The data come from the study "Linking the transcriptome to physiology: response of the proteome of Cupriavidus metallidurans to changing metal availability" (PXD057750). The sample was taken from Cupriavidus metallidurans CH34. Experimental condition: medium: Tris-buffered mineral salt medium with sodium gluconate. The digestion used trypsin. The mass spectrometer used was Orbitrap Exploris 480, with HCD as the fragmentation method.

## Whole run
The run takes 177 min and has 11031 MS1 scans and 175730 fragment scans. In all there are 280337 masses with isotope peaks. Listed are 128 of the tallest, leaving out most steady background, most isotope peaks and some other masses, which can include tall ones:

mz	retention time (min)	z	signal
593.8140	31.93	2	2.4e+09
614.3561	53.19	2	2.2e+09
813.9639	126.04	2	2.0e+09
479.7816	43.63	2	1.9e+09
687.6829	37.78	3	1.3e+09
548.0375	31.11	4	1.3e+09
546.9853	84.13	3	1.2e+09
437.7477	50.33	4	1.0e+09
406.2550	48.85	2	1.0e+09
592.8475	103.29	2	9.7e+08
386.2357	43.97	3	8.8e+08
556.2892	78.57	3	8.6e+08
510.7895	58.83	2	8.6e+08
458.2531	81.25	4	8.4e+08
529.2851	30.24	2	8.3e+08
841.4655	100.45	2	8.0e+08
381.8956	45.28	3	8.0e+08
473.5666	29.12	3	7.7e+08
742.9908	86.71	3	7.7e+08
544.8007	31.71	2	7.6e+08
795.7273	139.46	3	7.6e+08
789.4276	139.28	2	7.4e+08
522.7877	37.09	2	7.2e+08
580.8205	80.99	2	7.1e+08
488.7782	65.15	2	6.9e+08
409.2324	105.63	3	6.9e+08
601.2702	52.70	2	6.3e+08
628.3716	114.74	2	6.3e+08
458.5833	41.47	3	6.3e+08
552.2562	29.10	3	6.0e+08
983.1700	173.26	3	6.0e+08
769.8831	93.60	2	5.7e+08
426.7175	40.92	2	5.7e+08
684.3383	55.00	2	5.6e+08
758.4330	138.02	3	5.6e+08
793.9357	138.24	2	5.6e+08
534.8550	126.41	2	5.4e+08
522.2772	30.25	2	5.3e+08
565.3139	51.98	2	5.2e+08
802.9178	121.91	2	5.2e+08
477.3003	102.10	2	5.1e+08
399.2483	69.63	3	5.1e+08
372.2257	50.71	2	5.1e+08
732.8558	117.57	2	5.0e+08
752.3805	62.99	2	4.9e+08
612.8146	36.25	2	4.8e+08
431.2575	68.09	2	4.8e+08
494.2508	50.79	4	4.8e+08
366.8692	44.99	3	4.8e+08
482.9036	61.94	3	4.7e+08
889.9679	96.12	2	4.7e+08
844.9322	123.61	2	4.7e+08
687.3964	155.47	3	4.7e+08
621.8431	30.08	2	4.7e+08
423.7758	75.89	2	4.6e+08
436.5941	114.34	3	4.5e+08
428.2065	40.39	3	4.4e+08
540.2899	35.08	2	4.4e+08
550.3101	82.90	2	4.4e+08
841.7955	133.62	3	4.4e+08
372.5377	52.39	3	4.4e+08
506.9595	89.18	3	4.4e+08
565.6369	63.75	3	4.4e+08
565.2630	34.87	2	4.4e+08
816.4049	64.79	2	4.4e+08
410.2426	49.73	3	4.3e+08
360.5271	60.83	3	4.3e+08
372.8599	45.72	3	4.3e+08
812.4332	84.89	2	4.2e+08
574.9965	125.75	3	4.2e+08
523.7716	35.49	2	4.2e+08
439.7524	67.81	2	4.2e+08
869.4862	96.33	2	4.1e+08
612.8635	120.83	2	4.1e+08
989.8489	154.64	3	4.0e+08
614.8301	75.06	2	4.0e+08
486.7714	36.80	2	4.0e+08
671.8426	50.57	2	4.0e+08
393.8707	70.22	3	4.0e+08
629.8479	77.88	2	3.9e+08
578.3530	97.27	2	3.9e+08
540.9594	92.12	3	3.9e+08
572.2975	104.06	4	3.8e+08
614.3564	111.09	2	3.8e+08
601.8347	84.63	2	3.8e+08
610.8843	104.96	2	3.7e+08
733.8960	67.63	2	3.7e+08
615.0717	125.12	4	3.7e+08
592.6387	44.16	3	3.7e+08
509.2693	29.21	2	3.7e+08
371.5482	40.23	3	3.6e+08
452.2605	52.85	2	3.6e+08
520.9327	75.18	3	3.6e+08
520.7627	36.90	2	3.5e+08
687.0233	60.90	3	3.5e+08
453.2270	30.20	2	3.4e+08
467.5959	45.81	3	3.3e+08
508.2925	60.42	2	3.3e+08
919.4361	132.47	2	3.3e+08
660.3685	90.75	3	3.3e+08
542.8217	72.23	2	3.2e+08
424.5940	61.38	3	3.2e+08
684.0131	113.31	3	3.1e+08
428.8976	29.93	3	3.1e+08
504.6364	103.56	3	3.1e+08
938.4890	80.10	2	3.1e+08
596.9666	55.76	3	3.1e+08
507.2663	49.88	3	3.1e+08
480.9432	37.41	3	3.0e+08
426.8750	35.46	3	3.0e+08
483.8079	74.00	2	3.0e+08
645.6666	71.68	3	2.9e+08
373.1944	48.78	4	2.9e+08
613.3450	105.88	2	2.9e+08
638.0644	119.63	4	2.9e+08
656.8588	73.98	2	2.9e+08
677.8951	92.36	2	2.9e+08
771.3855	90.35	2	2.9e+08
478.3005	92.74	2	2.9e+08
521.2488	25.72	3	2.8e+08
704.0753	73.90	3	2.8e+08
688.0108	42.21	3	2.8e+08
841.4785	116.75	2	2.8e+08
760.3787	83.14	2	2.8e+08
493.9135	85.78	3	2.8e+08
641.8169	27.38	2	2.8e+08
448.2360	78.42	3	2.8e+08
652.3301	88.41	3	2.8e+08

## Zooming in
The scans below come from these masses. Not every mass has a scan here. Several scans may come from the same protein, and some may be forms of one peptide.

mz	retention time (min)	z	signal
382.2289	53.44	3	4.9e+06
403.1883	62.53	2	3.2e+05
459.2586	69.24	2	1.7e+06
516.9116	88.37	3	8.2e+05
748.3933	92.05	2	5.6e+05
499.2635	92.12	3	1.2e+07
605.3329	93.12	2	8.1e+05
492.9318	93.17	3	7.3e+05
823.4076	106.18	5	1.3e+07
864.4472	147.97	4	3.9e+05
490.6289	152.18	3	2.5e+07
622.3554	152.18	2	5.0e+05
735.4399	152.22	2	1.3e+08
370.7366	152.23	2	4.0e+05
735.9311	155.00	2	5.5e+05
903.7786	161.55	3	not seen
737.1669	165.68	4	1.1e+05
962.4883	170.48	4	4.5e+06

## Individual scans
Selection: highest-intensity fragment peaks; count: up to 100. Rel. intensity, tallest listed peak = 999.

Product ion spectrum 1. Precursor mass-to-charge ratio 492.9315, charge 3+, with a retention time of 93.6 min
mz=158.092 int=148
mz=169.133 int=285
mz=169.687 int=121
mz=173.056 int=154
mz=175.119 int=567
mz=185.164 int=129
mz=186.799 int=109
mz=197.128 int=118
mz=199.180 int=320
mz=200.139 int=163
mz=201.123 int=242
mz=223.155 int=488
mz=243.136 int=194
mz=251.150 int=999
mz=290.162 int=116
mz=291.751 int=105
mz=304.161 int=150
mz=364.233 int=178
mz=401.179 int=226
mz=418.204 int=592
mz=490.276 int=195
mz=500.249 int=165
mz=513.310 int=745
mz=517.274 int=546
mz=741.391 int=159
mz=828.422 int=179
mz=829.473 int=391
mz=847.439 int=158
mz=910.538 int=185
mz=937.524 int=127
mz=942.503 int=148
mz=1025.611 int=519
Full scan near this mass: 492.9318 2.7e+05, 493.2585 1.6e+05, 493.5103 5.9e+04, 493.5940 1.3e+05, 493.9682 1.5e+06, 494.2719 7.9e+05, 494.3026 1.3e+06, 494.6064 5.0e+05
Best match: DGLLHISE[Dehydrated]IVNER, 0.60; DGLLHIS[Dehydrated]EIVNER, 0.25
Annotated peaks (first sequence):
m/z 158.092: y1-NH3
m/z 173.056: b2
m/z 175.119: y1
m/z 304.161: y2
m/z 364.233: int(LLH)
m/z 401.179: y3-NH3
m/z 418.204: y3
m/z 500.249: y4-NH3
m/z 517.274: y4
m/z 741.391: y6
m/z 828.422: y7
m/z 847.439: b8
m/z 942.503: b9-H2O

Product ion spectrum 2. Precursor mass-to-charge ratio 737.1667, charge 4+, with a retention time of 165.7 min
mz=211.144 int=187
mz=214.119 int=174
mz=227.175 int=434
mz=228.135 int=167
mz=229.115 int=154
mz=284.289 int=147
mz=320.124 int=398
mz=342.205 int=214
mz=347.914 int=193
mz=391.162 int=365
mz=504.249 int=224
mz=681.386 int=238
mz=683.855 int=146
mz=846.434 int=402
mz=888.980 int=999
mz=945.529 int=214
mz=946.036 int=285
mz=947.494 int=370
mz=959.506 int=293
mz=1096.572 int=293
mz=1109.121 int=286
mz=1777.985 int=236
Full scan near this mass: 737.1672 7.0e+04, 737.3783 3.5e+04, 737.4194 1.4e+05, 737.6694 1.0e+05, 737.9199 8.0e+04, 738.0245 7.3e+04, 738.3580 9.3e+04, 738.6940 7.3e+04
Best match: LLDFGAIVNILPGKDGLLHISEIVNER, 0.90
Annotated peaks:
m/z 211.144: int(LP)
m/z 214.119: int(VN)
m/z 227.175: b2
m/z 228.135: int(NI)
m/z 320.124: int(DFG)
m/z 342.205: b3
m/z 391.162: int(DFGA)
m/z 681.386: y12-H2O++
m/z 846.434: y7
m/z 888.980: y16++
m/z 945.529: y17++
m/z 946.036: y17++ M+1
m/z 959.506: y8
m/z 1096.572: y9

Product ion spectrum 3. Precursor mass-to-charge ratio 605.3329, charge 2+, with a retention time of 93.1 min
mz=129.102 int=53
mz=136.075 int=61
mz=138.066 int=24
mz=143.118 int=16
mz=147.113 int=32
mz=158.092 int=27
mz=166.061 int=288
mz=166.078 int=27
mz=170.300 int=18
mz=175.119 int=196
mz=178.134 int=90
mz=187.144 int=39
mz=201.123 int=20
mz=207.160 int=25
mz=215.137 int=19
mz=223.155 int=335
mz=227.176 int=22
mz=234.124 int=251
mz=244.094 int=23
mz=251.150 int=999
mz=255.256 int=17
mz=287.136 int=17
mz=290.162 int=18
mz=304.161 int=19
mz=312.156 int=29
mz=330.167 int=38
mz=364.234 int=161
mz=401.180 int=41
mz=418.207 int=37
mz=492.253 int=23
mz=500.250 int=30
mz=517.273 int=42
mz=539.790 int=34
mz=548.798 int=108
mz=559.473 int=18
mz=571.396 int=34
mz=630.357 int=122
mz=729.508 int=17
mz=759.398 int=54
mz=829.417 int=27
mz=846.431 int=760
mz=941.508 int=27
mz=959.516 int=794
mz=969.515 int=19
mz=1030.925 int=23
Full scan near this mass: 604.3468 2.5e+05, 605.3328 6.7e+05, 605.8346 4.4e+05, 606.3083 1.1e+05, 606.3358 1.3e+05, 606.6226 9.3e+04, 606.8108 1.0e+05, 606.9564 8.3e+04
Best match: LHISEIVNER, 0.99
Annotated peaks:
m/z 158.092: y1-NH3
m/z 175.119: y1
m/z 201.123: int(IS)
m/z 223.155: a2
m/z 244.094: int(NE)
m/z 251.150: b2
m/z 287.136: y2-NH3
m/z 304.161: y2
m/z 312.156: int(ISE-H2O)
m/z 330.167: int(ISE)
m/z 364.234: b3
m/z 401.180: y3-NH3
m/z 418.207: y3
m/z 500.250: y4-NH3
m/z 517.273: y4
m/z 539.790: y9-H2O++
m/z 630.357: y5
m/z 759.398: y6
m/z 846.431: y7
m/z 941.508: y8-H2O
m/z 959.516: y8

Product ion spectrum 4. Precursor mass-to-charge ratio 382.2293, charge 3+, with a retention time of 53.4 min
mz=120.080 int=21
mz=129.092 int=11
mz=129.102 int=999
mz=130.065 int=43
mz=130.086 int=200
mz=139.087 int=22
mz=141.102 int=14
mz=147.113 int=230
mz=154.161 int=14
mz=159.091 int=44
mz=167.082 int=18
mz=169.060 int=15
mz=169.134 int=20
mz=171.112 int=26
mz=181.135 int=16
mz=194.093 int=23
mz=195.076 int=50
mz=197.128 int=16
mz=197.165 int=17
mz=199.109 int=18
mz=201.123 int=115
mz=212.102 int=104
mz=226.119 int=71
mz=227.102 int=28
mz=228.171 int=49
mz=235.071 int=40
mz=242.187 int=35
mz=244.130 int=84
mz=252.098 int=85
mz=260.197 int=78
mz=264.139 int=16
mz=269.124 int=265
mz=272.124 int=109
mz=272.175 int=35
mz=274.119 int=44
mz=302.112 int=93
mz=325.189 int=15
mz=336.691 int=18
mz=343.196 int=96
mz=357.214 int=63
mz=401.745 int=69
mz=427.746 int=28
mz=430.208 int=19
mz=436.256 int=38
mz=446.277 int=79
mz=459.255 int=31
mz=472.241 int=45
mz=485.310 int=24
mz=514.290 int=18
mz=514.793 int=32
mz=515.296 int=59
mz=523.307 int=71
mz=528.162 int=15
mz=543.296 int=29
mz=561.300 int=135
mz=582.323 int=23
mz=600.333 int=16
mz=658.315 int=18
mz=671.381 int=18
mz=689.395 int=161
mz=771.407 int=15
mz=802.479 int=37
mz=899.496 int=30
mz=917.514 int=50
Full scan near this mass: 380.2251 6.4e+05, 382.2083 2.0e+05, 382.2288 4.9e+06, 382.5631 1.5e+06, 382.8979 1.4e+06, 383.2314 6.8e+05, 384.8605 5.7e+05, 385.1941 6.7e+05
Best match: VKDIKDWLK, 0.99
Annotated peaks:
m/z 129.102: y1-H2O
m/z 130.086: y1-NH3
m/z 147.113: y1
m/z 159.091: Imm-W
m/z 228.171: b2
m/z 242.187: y2-H2O
m/z 260.197: y2
m/z 325.189: b3-H2O
m/z 336.691: y5-NH3++
m/z 343.196: b3
m/z 357.214: int(KDI)
m/z 401.745: y6++
m/z 430.208: int(KDW)
m/z 446.277: y3
m/z 459.255: y7++
m/z 472.241: int(DIKD)
m/z 485.310: int(KDIK)
m/z 514.793: y8-NH3++
m/z 523.307: y8++
m/z 543.296: y4-H2O
m/z 561.300: y4
m/z 671.381: y5-H2O
m/z 689.395: y5
m/z 802.479: y6
m/z 899.496: y7-H2O
m/z 917.514: y7

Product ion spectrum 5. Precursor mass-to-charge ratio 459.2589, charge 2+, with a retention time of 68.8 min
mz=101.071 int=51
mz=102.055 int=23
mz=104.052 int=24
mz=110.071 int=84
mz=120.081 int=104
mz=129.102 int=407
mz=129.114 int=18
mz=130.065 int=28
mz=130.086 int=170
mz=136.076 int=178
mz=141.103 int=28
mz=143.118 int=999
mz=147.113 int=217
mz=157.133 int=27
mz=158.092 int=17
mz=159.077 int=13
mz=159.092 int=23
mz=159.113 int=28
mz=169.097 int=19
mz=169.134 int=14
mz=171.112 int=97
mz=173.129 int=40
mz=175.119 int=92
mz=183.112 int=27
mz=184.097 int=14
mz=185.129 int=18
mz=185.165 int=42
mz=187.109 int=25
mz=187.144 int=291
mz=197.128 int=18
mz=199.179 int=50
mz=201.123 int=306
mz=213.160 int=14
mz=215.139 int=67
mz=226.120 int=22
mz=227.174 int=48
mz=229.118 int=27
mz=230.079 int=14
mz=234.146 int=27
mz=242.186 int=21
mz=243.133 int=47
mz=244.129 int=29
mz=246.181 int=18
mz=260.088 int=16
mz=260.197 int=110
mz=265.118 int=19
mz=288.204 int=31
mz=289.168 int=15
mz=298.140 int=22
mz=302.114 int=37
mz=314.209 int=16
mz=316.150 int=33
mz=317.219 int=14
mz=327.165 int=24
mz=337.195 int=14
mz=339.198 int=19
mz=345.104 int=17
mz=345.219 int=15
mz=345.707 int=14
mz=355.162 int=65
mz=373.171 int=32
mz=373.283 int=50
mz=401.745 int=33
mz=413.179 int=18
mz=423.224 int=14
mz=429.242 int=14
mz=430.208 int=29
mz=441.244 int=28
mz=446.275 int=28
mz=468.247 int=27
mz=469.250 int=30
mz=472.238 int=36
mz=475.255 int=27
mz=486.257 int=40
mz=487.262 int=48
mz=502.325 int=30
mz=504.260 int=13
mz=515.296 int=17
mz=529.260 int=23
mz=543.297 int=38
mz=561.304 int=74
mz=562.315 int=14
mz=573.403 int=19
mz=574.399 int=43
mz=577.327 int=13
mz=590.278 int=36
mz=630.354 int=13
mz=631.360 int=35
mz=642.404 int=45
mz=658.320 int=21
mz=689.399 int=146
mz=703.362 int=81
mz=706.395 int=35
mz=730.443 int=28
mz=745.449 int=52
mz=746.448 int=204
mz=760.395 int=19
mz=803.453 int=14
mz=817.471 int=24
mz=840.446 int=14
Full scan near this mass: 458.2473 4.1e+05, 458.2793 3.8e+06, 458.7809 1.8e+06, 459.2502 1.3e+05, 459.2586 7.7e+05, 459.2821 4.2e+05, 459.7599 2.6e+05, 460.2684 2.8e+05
Relative to scan 4, the neutral mass is about 227.16 Da lighter. Recurring here: that scan's y1, y2, y3, y4, y5 and y6++.
Best match: DIKDWLK, 0.99
Annotated peaks:
m/z 129.102: y1-H2O
m/z 130.086: y1-NH3
m/z 147.113: y1
m/z 159.092: Imm-W
m/z 201.123: a2
m/z 229.118: b2
m/z 242.186: y2-H2O
m/z 260.197: y2
m/z 401.745: y6++
m/z 430.208: int(KDW)
m/z 446.275: y3
m/z 472.238: b4
m/z 543.297: y4-H2O
m/z 561.304: y4
m/z 658.320: b5
m/z 689.399: y5

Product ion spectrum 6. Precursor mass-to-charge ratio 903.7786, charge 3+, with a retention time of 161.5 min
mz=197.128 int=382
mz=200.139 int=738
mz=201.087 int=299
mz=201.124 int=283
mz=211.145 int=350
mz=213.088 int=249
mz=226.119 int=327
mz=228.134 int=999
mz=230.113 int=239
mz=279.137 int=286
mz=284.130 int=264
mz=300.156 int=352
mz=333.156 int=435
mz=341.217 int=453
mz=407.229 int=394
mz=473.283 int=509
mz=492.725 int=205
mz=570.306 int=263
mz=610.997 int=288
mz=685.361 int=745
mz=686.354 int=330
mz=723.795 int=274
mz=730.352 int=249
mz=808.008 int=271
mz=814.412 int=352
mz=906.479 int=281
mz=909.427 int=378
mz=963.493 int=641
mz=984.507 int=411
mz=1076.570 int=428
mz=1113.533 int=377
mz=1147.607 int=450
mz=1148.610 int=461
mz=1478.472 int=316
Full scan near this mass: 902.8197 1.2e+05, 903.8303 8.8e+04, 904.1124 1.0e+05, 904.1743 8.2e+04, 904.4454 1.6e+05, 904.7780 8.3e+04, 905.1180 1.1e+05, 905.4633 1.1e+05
Best match: unidentified

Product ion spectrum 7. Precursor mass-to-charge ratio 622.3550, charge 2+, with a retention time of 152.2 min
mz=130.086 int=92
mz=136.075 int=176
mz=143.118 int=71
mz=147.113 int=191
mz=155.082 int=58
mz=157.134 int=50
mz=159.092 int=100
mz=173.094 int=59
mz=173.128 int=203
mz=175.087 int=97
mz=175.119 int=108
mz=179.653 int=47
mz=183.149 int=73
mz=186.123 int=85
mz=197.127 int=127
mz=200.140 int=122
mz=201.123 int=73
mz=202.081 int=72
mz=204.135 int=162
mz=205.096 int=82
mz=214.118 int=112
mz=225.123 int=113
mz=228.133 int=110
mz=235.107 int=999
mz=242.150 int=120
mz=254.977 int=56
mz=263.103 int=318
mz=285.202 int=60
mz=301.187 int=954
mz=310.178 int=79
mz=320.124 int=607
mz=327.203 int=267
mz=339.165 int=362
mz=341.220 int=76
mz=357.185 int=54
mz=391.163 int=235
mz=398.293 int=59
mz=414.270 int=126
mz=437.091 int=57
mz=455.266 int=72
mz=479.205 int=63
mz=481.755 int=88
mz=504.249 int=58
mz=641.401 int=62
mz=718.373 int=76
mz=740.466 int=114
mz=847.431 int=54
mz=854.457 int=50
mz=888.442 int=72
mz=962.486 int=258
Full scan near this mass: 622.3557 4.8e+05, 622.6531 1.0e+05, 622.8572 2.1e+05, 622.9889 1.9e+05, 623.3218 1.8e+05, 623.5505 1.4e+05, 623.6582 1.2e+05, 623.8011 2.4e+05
Best match: DFGAIVNILPGK, 0.99
Annotated peaks:
m/z 130.086: y1-NH3
m/z 147.113: y1
m/z 155.082: int(PG)
m/z 186.123: y2-H2O
m/z 200.140: int(NI-CO)
m/z 204.135: y2
m/z 205.096: int(FG)
m/z 214.118: int(VN)
m/z 228.133: int(NI)
m/z 235.107: a2
m/z 242.150: int(GAI)
m/z 263.103: b2
m/z 301.187: y3
m/z 320.124: b3
m/z 327.203: int(IVN)
m/z 341.220: int(NIL)
m/z 391.163: b4
m/z 414.270: y4
m/z 504.249: b5
m/z 641.401: y6
m/z 740.466: y7

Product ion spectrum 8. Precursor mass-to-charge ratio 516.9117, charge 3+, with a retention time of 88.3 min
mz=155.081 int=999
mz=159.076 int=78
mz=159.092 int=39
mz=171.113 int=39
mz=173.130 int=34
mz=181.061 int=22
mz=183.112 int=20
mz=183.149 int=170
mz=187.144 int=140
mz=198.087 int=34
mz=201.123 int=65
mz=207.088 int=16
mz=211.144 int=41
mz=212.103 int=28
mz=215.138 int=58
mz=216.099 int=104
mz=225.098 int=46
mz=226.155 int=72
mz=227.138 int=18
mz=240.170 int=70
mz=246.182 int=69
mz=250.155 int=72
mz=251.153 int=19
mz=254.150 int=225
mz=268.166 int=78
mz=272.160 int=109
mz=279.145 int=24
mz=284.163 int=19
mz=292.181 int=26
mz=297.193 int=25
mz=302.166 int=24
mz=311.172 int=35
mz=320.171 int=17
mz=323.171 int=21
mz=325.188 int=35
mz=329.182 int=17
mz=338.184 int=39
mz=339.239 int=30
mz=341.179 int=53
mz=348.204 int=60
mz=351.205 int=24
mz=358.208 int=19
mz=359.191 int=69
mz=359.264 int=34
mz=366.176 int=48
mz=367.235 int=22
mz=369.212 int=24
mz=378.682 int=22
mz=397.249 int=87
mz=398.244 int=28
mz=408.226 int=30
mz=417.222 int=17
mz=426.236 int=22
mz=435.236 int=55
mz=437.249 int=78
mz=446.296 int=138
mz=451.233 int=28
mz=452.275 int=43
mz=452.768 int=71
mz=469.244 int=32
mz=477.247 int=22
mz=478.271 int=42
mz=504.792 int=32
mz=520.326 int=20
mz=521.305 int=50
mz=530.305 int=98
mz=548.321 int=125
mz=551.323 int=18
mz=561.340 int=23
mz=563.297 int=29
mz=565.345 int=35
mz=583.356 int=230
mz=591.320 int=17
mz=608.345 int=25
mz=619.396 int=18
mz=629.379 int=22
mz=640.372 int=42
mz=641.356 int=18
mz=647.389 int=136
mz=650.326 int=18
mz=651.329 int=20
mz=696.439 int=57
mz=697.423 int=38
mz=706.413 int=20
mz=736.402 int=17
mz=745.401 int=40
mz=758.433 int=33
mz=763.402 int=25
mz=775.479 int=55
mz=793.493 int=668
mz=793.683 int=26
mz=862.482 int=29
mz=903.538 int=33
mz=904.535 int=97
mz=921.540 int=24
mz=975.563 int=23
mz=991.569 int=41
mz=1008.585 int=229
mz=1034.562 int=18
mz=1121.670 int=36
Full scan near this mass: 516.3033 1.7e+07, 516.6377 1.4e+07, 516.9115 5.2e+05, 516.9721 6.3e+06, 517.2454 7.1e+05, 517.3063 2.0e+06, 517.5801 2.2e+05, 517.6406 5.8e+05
Best match: unidentified
A peptide near this m/z would explain some peaks: GPLGTLSQPIHSLVK, 3+, precursor 516.30. Ions: b2 155.081, y2 246.182, b3 268.166, b4 325.188, y3 359.264, b5 426.236, y4 446.296, y5 583.356, y6 696.439, y7 793.493, y9 1008.585, y10 1121.670

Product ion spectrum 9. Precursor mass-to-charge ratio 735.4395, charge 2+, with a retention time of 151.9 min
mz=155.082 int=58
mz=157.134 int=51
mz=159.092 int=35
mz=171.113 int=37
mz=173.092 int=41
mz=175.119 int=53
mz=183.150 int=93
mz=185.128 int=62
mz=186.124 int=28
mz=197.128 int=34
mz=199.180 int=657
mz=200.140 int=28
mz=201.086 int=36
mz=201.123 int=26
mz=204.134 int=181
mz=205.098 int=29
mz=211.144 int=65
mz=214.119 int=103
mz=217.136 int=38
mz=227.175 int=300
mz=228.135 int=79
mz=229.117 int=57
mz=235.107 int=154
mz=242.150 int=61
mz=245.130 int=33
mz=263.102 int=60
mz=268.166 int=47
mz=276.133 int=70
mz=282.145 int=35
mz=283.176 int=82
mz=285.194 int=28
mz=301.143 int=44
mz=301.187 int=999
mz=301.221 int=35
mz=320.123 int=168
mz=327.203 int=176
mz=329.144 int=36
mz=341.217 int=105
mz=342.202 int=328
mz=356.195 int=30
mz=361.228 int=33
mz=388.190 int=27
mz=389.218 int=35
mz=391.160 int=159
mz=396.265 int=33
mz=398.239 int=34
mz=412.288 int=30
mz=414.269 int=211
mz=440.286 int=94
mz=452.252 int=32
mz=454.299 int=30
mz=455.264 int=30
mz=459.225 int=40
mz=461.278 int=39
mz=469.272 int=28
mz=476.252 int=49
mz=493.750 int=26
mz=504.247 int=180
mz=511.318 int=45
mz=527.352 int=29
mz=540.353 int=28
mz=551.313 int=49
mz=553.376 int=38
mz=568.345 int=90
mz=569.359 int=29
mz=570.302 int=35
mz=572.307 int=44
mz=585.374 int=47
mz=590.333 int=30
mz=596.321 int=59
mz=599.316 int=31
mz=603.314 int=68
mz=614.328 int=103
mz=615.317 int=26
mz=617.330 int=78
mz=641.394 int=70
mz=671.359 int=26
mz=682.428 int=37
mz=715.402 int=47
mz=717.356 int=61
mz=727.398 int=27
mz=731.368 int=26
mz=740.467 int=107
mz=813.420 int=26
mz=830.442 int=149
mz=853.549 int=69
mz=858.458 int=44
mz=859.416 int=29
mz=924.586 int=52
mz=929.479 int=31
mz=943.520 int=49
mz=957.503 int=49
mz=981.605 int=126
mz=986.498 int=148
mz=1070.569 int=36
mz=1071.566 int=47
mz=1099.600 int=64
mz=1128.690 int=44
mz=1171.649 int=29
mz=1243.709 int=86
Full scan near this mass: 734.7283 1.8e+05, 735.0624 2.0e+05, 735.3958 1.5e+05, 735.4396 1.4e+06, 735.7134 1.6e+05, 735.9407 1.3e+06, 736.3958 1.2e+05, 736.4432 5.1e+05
Against scan 7, this peptide measures about 226.17 Da heavier. Recurring here: that scan's y2, y3, y4, y6 and y7. Shifted by that mass: that scan's b4 to 617.330 (b6 here).
Best match: LLDFGAIVNILPGK, 0.99
Annotated peaks:
m/z 155.082: int(PG)
m/z 157.134: int(AI-CO)
m/z 183.150: int(LP-CO)
m/z 185.128: int(AI)
m/z 186.124: y2-H2O
m/z 199.180: a2
m/z 200.140: int(NI-CO)
m/z 201.123: int(LD-CO)
m/z 204.134: y2
m/z 205.098: int(FG)
m/z 211.144: int(LP)
m/z 214.119: int(VN)
m/z 227.175: b2
m/z 228.135: int(NI)
m/z 229.117: int(LD)
m/z 235.107: int(DF-CO)
m/z 242.150: int(GAI)
m/z 263.102: int(DF)
m/z 268.166: int(LPG)
m/z 276.133: int(FGA)
m/z 283.176: y3-H2O
m/z 301.187: y3
m/z 320.123: int(DFG)
m/z 327.203: int(IVN)
m/z 341.217: int(NIL)
m/z 342.202: b3
m/z 389.218: int(FGAI)
m/z 391.160: int(DFGA)
m/z 398.239: int(AIVN)
m/z 414.269: y4
m/z 440.286: int(IVNI)
m/z 527.352: y5
m/z 599.316: b6-H2O
m/z 617.330: b6
m/z 641.394: y6
m/z 740.467: y7
m/z 853.549: y8
m/z 924.586: y9
m/z 943.520: b9
m/z 981.605: y10
m/z 1128.690: y11
m/z 1243.709: y12

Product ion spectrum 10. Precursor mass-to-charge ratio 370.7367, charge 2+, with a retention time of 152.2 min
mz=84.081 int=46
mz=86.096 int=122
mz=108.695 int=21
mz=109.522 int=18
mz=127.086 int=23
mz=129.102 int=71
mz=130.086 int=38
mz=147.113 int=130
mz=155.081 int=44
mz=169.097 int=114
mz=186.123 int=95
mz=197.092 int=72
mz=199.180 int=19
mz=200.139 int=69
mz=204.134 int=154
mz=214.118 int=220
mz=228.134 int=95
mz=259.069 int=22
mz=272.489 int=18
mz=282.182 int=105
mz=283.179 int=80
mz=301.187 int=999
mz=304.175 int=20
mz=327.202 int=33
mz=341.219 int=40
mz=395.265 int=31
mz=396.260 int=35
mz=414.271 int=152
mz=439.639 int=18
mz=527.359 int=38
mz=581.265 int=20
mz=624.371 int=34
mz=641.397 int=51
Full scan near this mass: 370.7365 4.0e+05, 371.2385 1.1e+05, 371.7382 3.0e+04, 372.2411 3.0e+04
Relative to scan 7, this peptide measures about 503.24 Da lighter. Shared peaks include that scan's y1, y2, y3, y4 and y6.
Best match: VNILPGK, 0.99
Annotated peaks:
m/z 84.081: Imm-K-NH3
m/z 86.096: Imm-L/I
m/z 127.086: int(PG-CO)
m/z 129.102: y1-H2O
m/z 130.086: y1-NH3
m/z 147.113: y1
m/z 155.081: int(PG)
m/z 186.123: a2
m/z 197.092: b2-NH3
m/z 200.139: int(NI-CO)
m/z 204.134: y2
m/z 214.118: b2
m/z 228.134: int(NI)
m/z 301.187: y3
m/z 327.202: b3
m/z 341.219: int(NIL)
m/z 396.260: y4-H2O
m/z 414.271: y4
m/z 527.359: y5
m/z 624.371: y6-NH3
m/z 641.397: y6

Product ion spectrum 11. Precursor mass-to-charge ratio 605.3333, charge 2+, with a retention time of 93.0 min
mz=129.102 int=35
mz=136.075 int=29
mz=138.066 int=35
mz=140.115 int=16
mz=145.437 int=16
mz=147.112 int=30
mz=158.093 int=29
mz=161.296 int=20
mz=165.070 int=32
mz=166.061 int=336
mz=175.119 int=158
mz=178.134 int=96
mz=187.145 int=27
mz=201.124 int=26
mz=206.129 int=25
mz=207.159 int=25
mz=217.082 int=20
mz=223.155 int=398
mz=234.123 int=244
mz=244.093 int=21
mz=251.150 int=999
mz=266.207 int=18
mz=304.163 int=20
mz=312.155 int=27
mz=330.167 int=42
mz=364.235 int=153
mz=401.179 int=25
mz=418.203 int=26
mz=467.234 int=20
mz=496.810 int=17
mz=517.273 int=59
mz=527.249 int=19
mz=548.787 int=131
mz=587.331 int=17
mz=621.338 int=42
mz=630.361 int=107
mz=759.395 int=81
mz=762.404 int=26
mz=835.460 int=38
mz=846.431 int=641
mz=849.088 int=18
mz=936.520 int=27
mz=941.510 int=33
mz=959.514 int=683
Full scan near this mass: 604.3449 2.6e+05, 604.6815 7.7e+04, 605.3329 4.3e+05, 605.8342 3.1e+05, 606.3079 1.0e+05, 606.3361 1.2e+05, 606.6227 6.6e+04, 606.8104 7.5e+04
The same precursor as scan 3 and at about the same time. Recurring here: scan 3's y1, y2, y3, y4, y5, y6, y7 and y8.
Best match: LHISEIVNER, 0.99
Annotated peaks:
m/z 158.093: y1-NH3
m/z 175.119: y1
m/z 201.124: int(IS)
m/z 217.082: int(SE)
m/z 223.155: a2
m/z 244.093: int(NE)
m/z 251.150: b2
m/z 304.163: y2
m/z 312.155: int(ISE-H2O)
m/z 330.167: int(ISE)
m/z 364.235: b3
m/z 401.179: y3-NH3
m/z 418.203: y3
m/z 517.273: y4
m/z 548.787: y9++
m/z 630.361: y5
m/z 759.395: y6
m/z 846.431: y7
m/z 941.510: y8-H2O
m/z 959.514: y8

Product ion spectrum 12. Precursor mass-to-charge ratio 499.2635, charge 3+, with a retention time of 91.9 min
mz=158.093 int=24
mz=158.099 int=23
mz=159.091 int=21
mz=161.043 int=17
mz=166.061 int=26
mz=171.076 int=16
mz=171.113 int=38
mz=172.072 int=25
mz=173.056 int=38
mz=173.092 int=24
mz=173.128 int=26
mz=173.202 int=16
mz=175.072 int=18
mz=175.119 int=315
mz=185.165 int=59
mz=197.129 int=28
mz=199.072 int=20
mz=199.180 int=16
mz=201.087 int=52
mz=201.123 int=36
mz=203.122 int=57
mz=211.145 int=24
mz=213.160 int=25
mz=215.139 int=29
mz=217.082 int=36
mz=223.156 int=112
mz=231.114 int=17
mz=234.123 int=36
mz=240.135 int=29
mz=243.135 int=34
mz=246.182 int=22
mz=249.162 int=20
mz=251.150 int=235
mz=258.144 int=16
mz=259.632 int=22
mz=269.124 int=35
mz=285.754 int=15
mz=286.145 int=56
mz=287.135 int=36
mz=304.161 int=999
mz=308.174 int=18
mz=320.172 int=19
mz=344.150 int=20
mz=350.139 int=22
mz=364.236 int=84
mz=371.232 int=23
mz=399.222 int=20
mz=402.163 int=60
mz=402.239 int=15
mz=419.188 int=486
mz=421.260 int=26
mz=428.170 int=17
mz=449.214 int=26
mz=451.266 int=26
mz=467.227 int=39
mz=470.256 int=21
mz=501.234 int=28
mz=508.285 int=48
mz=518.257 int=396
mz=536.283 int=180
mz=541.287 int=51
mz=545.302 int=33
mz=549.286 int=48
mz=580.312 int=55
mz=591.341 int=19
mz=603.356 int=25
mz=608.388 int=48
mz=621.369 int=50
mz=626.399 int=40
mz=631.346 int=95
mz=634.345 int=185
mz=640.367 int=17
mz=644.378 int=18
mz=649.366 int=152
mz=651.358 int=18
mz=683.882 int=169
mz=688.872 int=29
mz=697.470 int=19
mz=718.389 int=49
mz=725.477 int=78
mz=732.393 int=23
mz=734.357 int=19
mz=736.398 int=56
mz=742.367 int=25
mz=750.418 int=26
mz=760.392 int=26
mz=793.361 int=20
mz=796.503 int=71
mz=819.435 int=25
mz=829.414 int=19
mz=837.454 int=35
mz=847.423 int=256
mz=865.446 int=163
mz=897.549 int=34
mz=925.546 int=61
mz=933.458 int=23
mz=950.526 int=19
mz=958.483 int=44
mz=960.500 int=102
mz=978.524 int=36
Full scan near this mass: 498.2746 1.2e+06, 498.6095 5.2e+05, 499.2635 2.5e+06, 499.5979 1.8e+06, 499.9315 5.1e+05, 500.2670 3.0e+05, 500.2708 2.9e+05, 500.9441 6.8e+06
Best match: DGLLHISEIVN[Deamidated]ER, 0.99
Annotated peaks:
m/z 158.093: y1-NH3
m/z 171.113: int(GL)
m/z 173.056: b2
m/z 173.128: int(IS-CO)
m/z 175.119: y1
m/z 185.165: int(IV-CO)
m/z 199.072: int(SE-H2O)
m/z 201.123: int(IS)
m/z 213.160: int(IV)
m/z 215.139: int(EI-CO)
m/z 217.082: int(SE)
m/z 223.156: int(LH-CO)
m/z 243.135: int(EI)
m/z 251.150: int(LH)
m/z 258.144: a3
m/z 259.632: y4++
m/z 287.135: y2-NH3
m/z 304.161: y2
m/z 364.236: int(LLH)
m/z 371.232: a4
m/z 399.222: b4
m/z 402.163: y3-NH3
m/z 419.188: y3
m/z 451.266: int(LHIS)
m/z 467.227: int(HISE)
m/z 501.234: y4-NH3
m/z 508.285: a5
m/z 518.257: y4
m/z 536.283: b5
m/z 549.286: y9++
m/z 621.369: a6
m/z 631.346: y5
m/z 649.366: b6
m/z 718.389: b7-H2O
m/z 736.398: b7
m/z 742.367: y6-H2O
m/z 760.392: y6
m/z 829.414: y7-H2O
m/z 847.423: y7
m/z 865.446: b8
m/z 950.526: a9
m/z 960.500: y8
m/z 978.524: b9

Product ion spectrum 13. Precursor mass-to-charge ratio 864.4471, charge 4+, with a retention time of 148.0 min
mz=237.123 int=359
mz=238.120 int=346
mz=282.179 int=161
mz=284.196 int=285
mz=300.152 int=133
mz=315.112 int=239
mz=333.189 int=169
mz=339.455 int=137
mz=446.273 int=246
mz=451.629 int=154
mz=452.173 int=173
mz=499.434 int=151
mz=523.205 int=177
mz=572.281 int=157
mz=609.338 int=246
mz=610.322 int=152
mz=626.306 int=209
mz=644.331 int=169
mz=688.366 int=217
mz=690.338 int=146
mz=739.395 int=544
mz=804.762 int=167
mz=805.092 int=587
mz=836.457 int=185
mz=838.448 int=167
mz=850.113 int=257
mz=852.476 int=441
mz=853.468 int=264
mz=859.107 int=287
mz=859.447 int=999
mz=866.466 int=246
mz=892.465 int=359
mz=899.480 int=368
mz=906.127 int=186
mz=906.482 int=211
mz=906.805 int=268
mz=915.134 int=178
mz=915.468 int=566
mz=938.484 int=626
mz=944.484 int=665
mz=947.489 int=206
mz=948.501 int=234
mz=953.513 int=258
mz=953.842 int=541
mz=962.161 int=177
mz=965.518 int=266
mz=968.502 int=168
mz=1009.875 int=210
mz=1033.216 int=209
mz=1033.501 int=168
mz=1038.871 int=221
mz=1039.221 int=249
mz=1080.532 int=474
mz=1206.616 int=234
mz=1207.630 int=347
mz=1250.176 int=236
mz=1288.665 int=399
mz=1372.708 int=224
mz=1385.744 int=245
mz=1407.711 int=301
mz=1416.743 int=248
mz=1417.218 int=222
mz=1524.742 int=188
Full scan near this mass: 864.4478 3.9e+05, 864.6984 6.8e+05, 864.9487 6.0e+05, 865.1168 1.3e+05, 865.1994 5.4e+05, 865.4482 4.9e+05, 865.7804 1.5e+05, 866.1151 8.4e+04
Best match: no peptide assigned

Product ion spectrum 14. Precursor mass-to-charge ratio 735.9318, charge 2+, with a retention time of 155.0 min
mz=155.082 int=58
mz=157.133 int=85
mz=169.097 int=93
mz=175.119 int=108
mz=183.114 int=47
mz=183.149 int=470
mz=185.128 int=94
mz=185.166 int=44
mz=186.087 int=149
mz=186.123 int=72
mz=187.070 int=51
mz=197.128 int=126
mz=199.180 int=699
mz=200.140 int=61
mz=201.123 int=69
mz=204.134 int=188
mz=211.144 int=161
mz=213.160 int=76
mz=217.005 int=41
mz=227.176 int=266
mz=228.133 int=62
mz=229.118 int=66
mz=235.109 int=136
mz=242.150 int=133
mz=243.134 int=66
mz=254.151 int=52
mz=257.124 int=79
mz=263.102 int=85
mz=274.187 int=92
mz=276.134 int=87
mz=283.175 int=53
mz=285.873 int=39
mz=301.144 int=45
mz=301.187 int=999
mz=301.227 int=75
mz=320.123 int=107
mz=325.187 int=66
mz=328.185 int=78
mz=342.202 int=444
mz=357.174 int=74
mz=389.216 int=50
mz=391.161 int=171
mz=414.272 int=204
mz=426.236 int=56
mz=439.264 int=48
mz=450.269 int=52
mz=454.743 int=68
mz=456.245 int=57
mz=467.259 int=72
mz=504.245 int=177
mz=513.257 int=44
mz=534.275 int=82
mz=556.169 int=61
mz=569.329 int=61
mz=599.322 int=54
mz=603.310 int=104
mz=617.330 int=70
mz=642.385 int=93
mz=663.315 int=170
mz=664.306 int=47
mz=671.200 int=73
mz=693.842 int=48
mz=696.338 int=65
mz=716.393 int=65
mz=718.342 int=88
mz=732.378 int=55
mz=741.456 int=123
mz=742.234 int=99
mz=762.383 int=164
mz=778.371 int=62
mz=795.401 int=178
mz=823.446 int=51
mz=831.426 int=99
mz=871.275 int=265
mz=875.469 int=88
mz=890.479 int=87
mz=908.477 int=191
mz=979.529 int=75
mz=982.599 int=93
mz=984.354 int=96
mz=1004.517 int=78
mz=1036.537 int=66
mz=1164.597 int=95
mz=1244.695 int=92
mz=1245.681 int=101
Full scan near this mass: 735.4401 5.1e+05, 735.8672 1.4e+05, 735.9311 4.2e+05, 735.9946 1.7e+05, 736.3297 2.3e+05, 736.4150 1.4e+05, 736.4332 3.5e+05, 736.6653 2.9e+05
Relative to scan 9, this peptide measures about 0.98 Da heavier. Recurring here: that scan's b2, b3, b6, y2, y3 and y4. Shifted by that mass: scan 9's y6 to 642.385, y7 to 741.456, y10 to 982.599, y12 to 1244.695.
Best match: LLDFGAIVN[Deamidated]ILPGK, 0.95
Annotated peaks:
m/z 186.123: y2-H2O
m/z 199.180: a2
m/z 204.134: y2
m/z 227.176: b2
m/z 242.150: int(GAI)
m/z 276.134: int(FGA)
m/z 283.175: y3-H2O
m/z 301.187: y3
m/z 320.123: int(DFG)
m/z 328.185: int(IVN[Deamidated])
m/z 342.202: b3
m/z 389.216: int(FGAI)
m/z 391.161: int(DFGA)
m/z 414.272: y4
m/z 599.322: b6-H2O
m/z 617.330: b6
m/z 642.385: y6
m/z 741.456: y7
m/z 982.599: y10
m/z 1244.695: y12

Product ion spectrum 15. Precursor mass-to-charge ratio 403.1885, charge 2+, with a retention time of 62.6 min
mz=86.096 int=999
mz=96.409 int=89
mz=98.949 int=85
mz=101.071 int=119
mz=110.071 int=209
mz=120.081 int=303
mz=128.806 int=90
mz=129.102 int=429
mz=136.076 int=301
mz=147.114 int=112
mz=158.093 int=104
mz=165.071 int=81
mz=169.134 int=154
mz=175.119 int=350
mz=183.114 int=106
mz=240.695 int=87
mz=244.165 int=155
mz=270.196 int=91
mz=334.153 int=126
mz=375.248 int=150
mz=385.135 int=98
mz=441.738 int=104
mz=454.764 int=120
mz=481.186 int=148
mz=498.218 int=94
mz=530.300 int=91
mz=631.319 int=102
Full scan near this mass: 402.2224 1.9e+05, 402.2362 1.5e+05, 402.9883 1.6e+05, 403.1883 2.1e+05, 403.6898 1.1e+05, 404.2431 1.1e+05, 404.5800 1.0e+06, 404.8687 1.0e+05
Best match: no reliable match

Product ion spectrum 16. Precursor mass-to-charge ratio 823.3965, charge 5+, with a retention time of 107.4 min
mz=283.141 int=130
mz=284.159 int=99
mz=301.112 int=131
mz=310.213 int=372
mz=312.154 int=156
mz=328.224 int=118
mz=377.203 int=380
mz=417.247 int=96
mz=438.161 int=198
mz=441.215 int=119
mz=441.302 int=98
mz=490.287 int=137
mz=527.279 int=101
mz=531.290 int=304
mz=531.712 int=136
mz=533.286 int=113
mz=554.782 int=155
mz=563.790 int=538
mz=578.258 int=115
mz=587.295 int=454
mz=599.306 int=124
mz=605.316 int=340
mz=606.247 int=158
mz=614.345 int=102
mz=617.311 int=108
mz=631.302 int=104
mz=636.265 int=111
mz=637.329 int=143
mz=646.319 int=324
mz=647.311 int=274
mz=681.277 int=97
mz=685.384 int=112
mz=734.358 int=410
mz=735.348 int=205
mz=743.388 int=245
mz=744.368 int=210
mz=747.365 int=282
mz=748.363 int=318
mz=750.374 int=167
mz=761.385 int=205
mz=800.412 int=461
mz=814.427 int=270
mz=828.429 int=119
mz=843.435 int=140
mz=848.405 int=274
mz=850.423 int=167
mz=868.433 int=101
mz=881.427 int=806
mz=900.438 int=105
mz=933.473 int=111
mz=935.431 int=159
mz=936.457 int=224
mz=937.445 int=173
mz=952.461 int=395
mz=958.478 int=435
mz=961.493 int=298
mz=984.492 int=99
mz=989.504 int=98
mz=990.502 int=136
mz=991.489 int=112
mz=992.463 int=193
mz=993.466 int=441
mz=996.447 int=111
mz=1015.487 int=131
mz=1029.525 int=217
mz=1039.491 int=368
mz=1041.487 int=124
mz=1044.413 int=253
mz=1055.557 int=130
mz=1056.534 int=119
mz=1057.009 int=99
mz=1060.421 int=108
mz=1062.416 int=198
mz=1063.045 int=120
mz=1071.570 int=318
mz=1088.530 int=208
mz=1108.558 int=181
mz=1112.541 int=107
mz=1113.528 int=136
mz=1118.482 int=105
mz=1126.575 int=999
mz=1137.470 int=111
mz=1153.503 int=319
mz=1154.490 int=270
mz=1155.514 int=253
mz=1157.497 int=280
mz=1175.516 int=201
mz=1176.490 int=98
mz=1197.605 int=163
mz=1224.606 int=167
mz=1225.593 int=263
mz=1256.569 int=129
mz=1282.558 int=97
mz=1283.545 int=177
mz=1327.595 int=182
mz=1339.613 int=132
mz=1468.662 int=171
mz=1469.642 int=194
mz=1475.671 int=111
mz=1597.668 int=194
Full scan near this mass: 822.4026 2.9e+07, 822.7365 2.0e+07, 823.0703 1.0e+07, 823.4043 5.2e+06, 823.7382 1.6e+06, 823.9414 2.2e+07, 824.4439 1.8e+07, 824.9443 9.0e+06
Best match: unassigned

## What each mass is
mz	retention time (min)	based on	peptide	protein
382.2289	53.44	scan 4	VKDIKDWLK	pnp
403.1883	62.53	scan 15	unassigned	-
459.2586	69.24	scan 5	DIKDWLK	pnp
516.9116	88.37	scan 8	unassigned	-
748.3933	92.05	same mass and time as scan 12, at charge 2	DGLLHISEIVN[Deamidated]ER	pnp
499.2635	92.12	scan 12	DGLLHISEIVN[Deamidated]ER	pnp
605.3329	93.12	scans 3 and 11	LHISEIVNER	pnp
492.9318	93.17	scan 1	DGLLHISE[Dehydrated]IVNER (site uncertain)	pnp
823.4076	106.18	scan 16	unassigned	-
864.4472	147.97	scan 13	unassigned	-
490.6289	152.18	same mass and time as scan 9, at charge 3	LLDFGAIVNILPGK	pnp
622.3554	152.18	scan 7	DFGAIVNILPGK	pnp
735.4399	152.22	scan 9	LLDFGAIVNILPGK	pnp
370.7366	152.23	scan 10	VNILPGK	pnp
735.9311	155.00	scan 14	LLDFGAIVN[Deamidated]ILPGK	pnp
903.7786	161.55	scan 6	unassigned	-
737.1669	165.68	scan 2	LLDFGAIVNILPGKDGLLHISEIVNER	pnp
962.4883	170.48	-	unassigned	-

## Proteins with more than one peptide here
- Scans 1, 2, 3, 4, 5, 7, 9, 10, 11, 12 and 14: 8 peptides of Polyribonucleotide nucleotidyltransferase (pnp, Q1LPW7). These scans cover residues 634-669 of its 725 residues.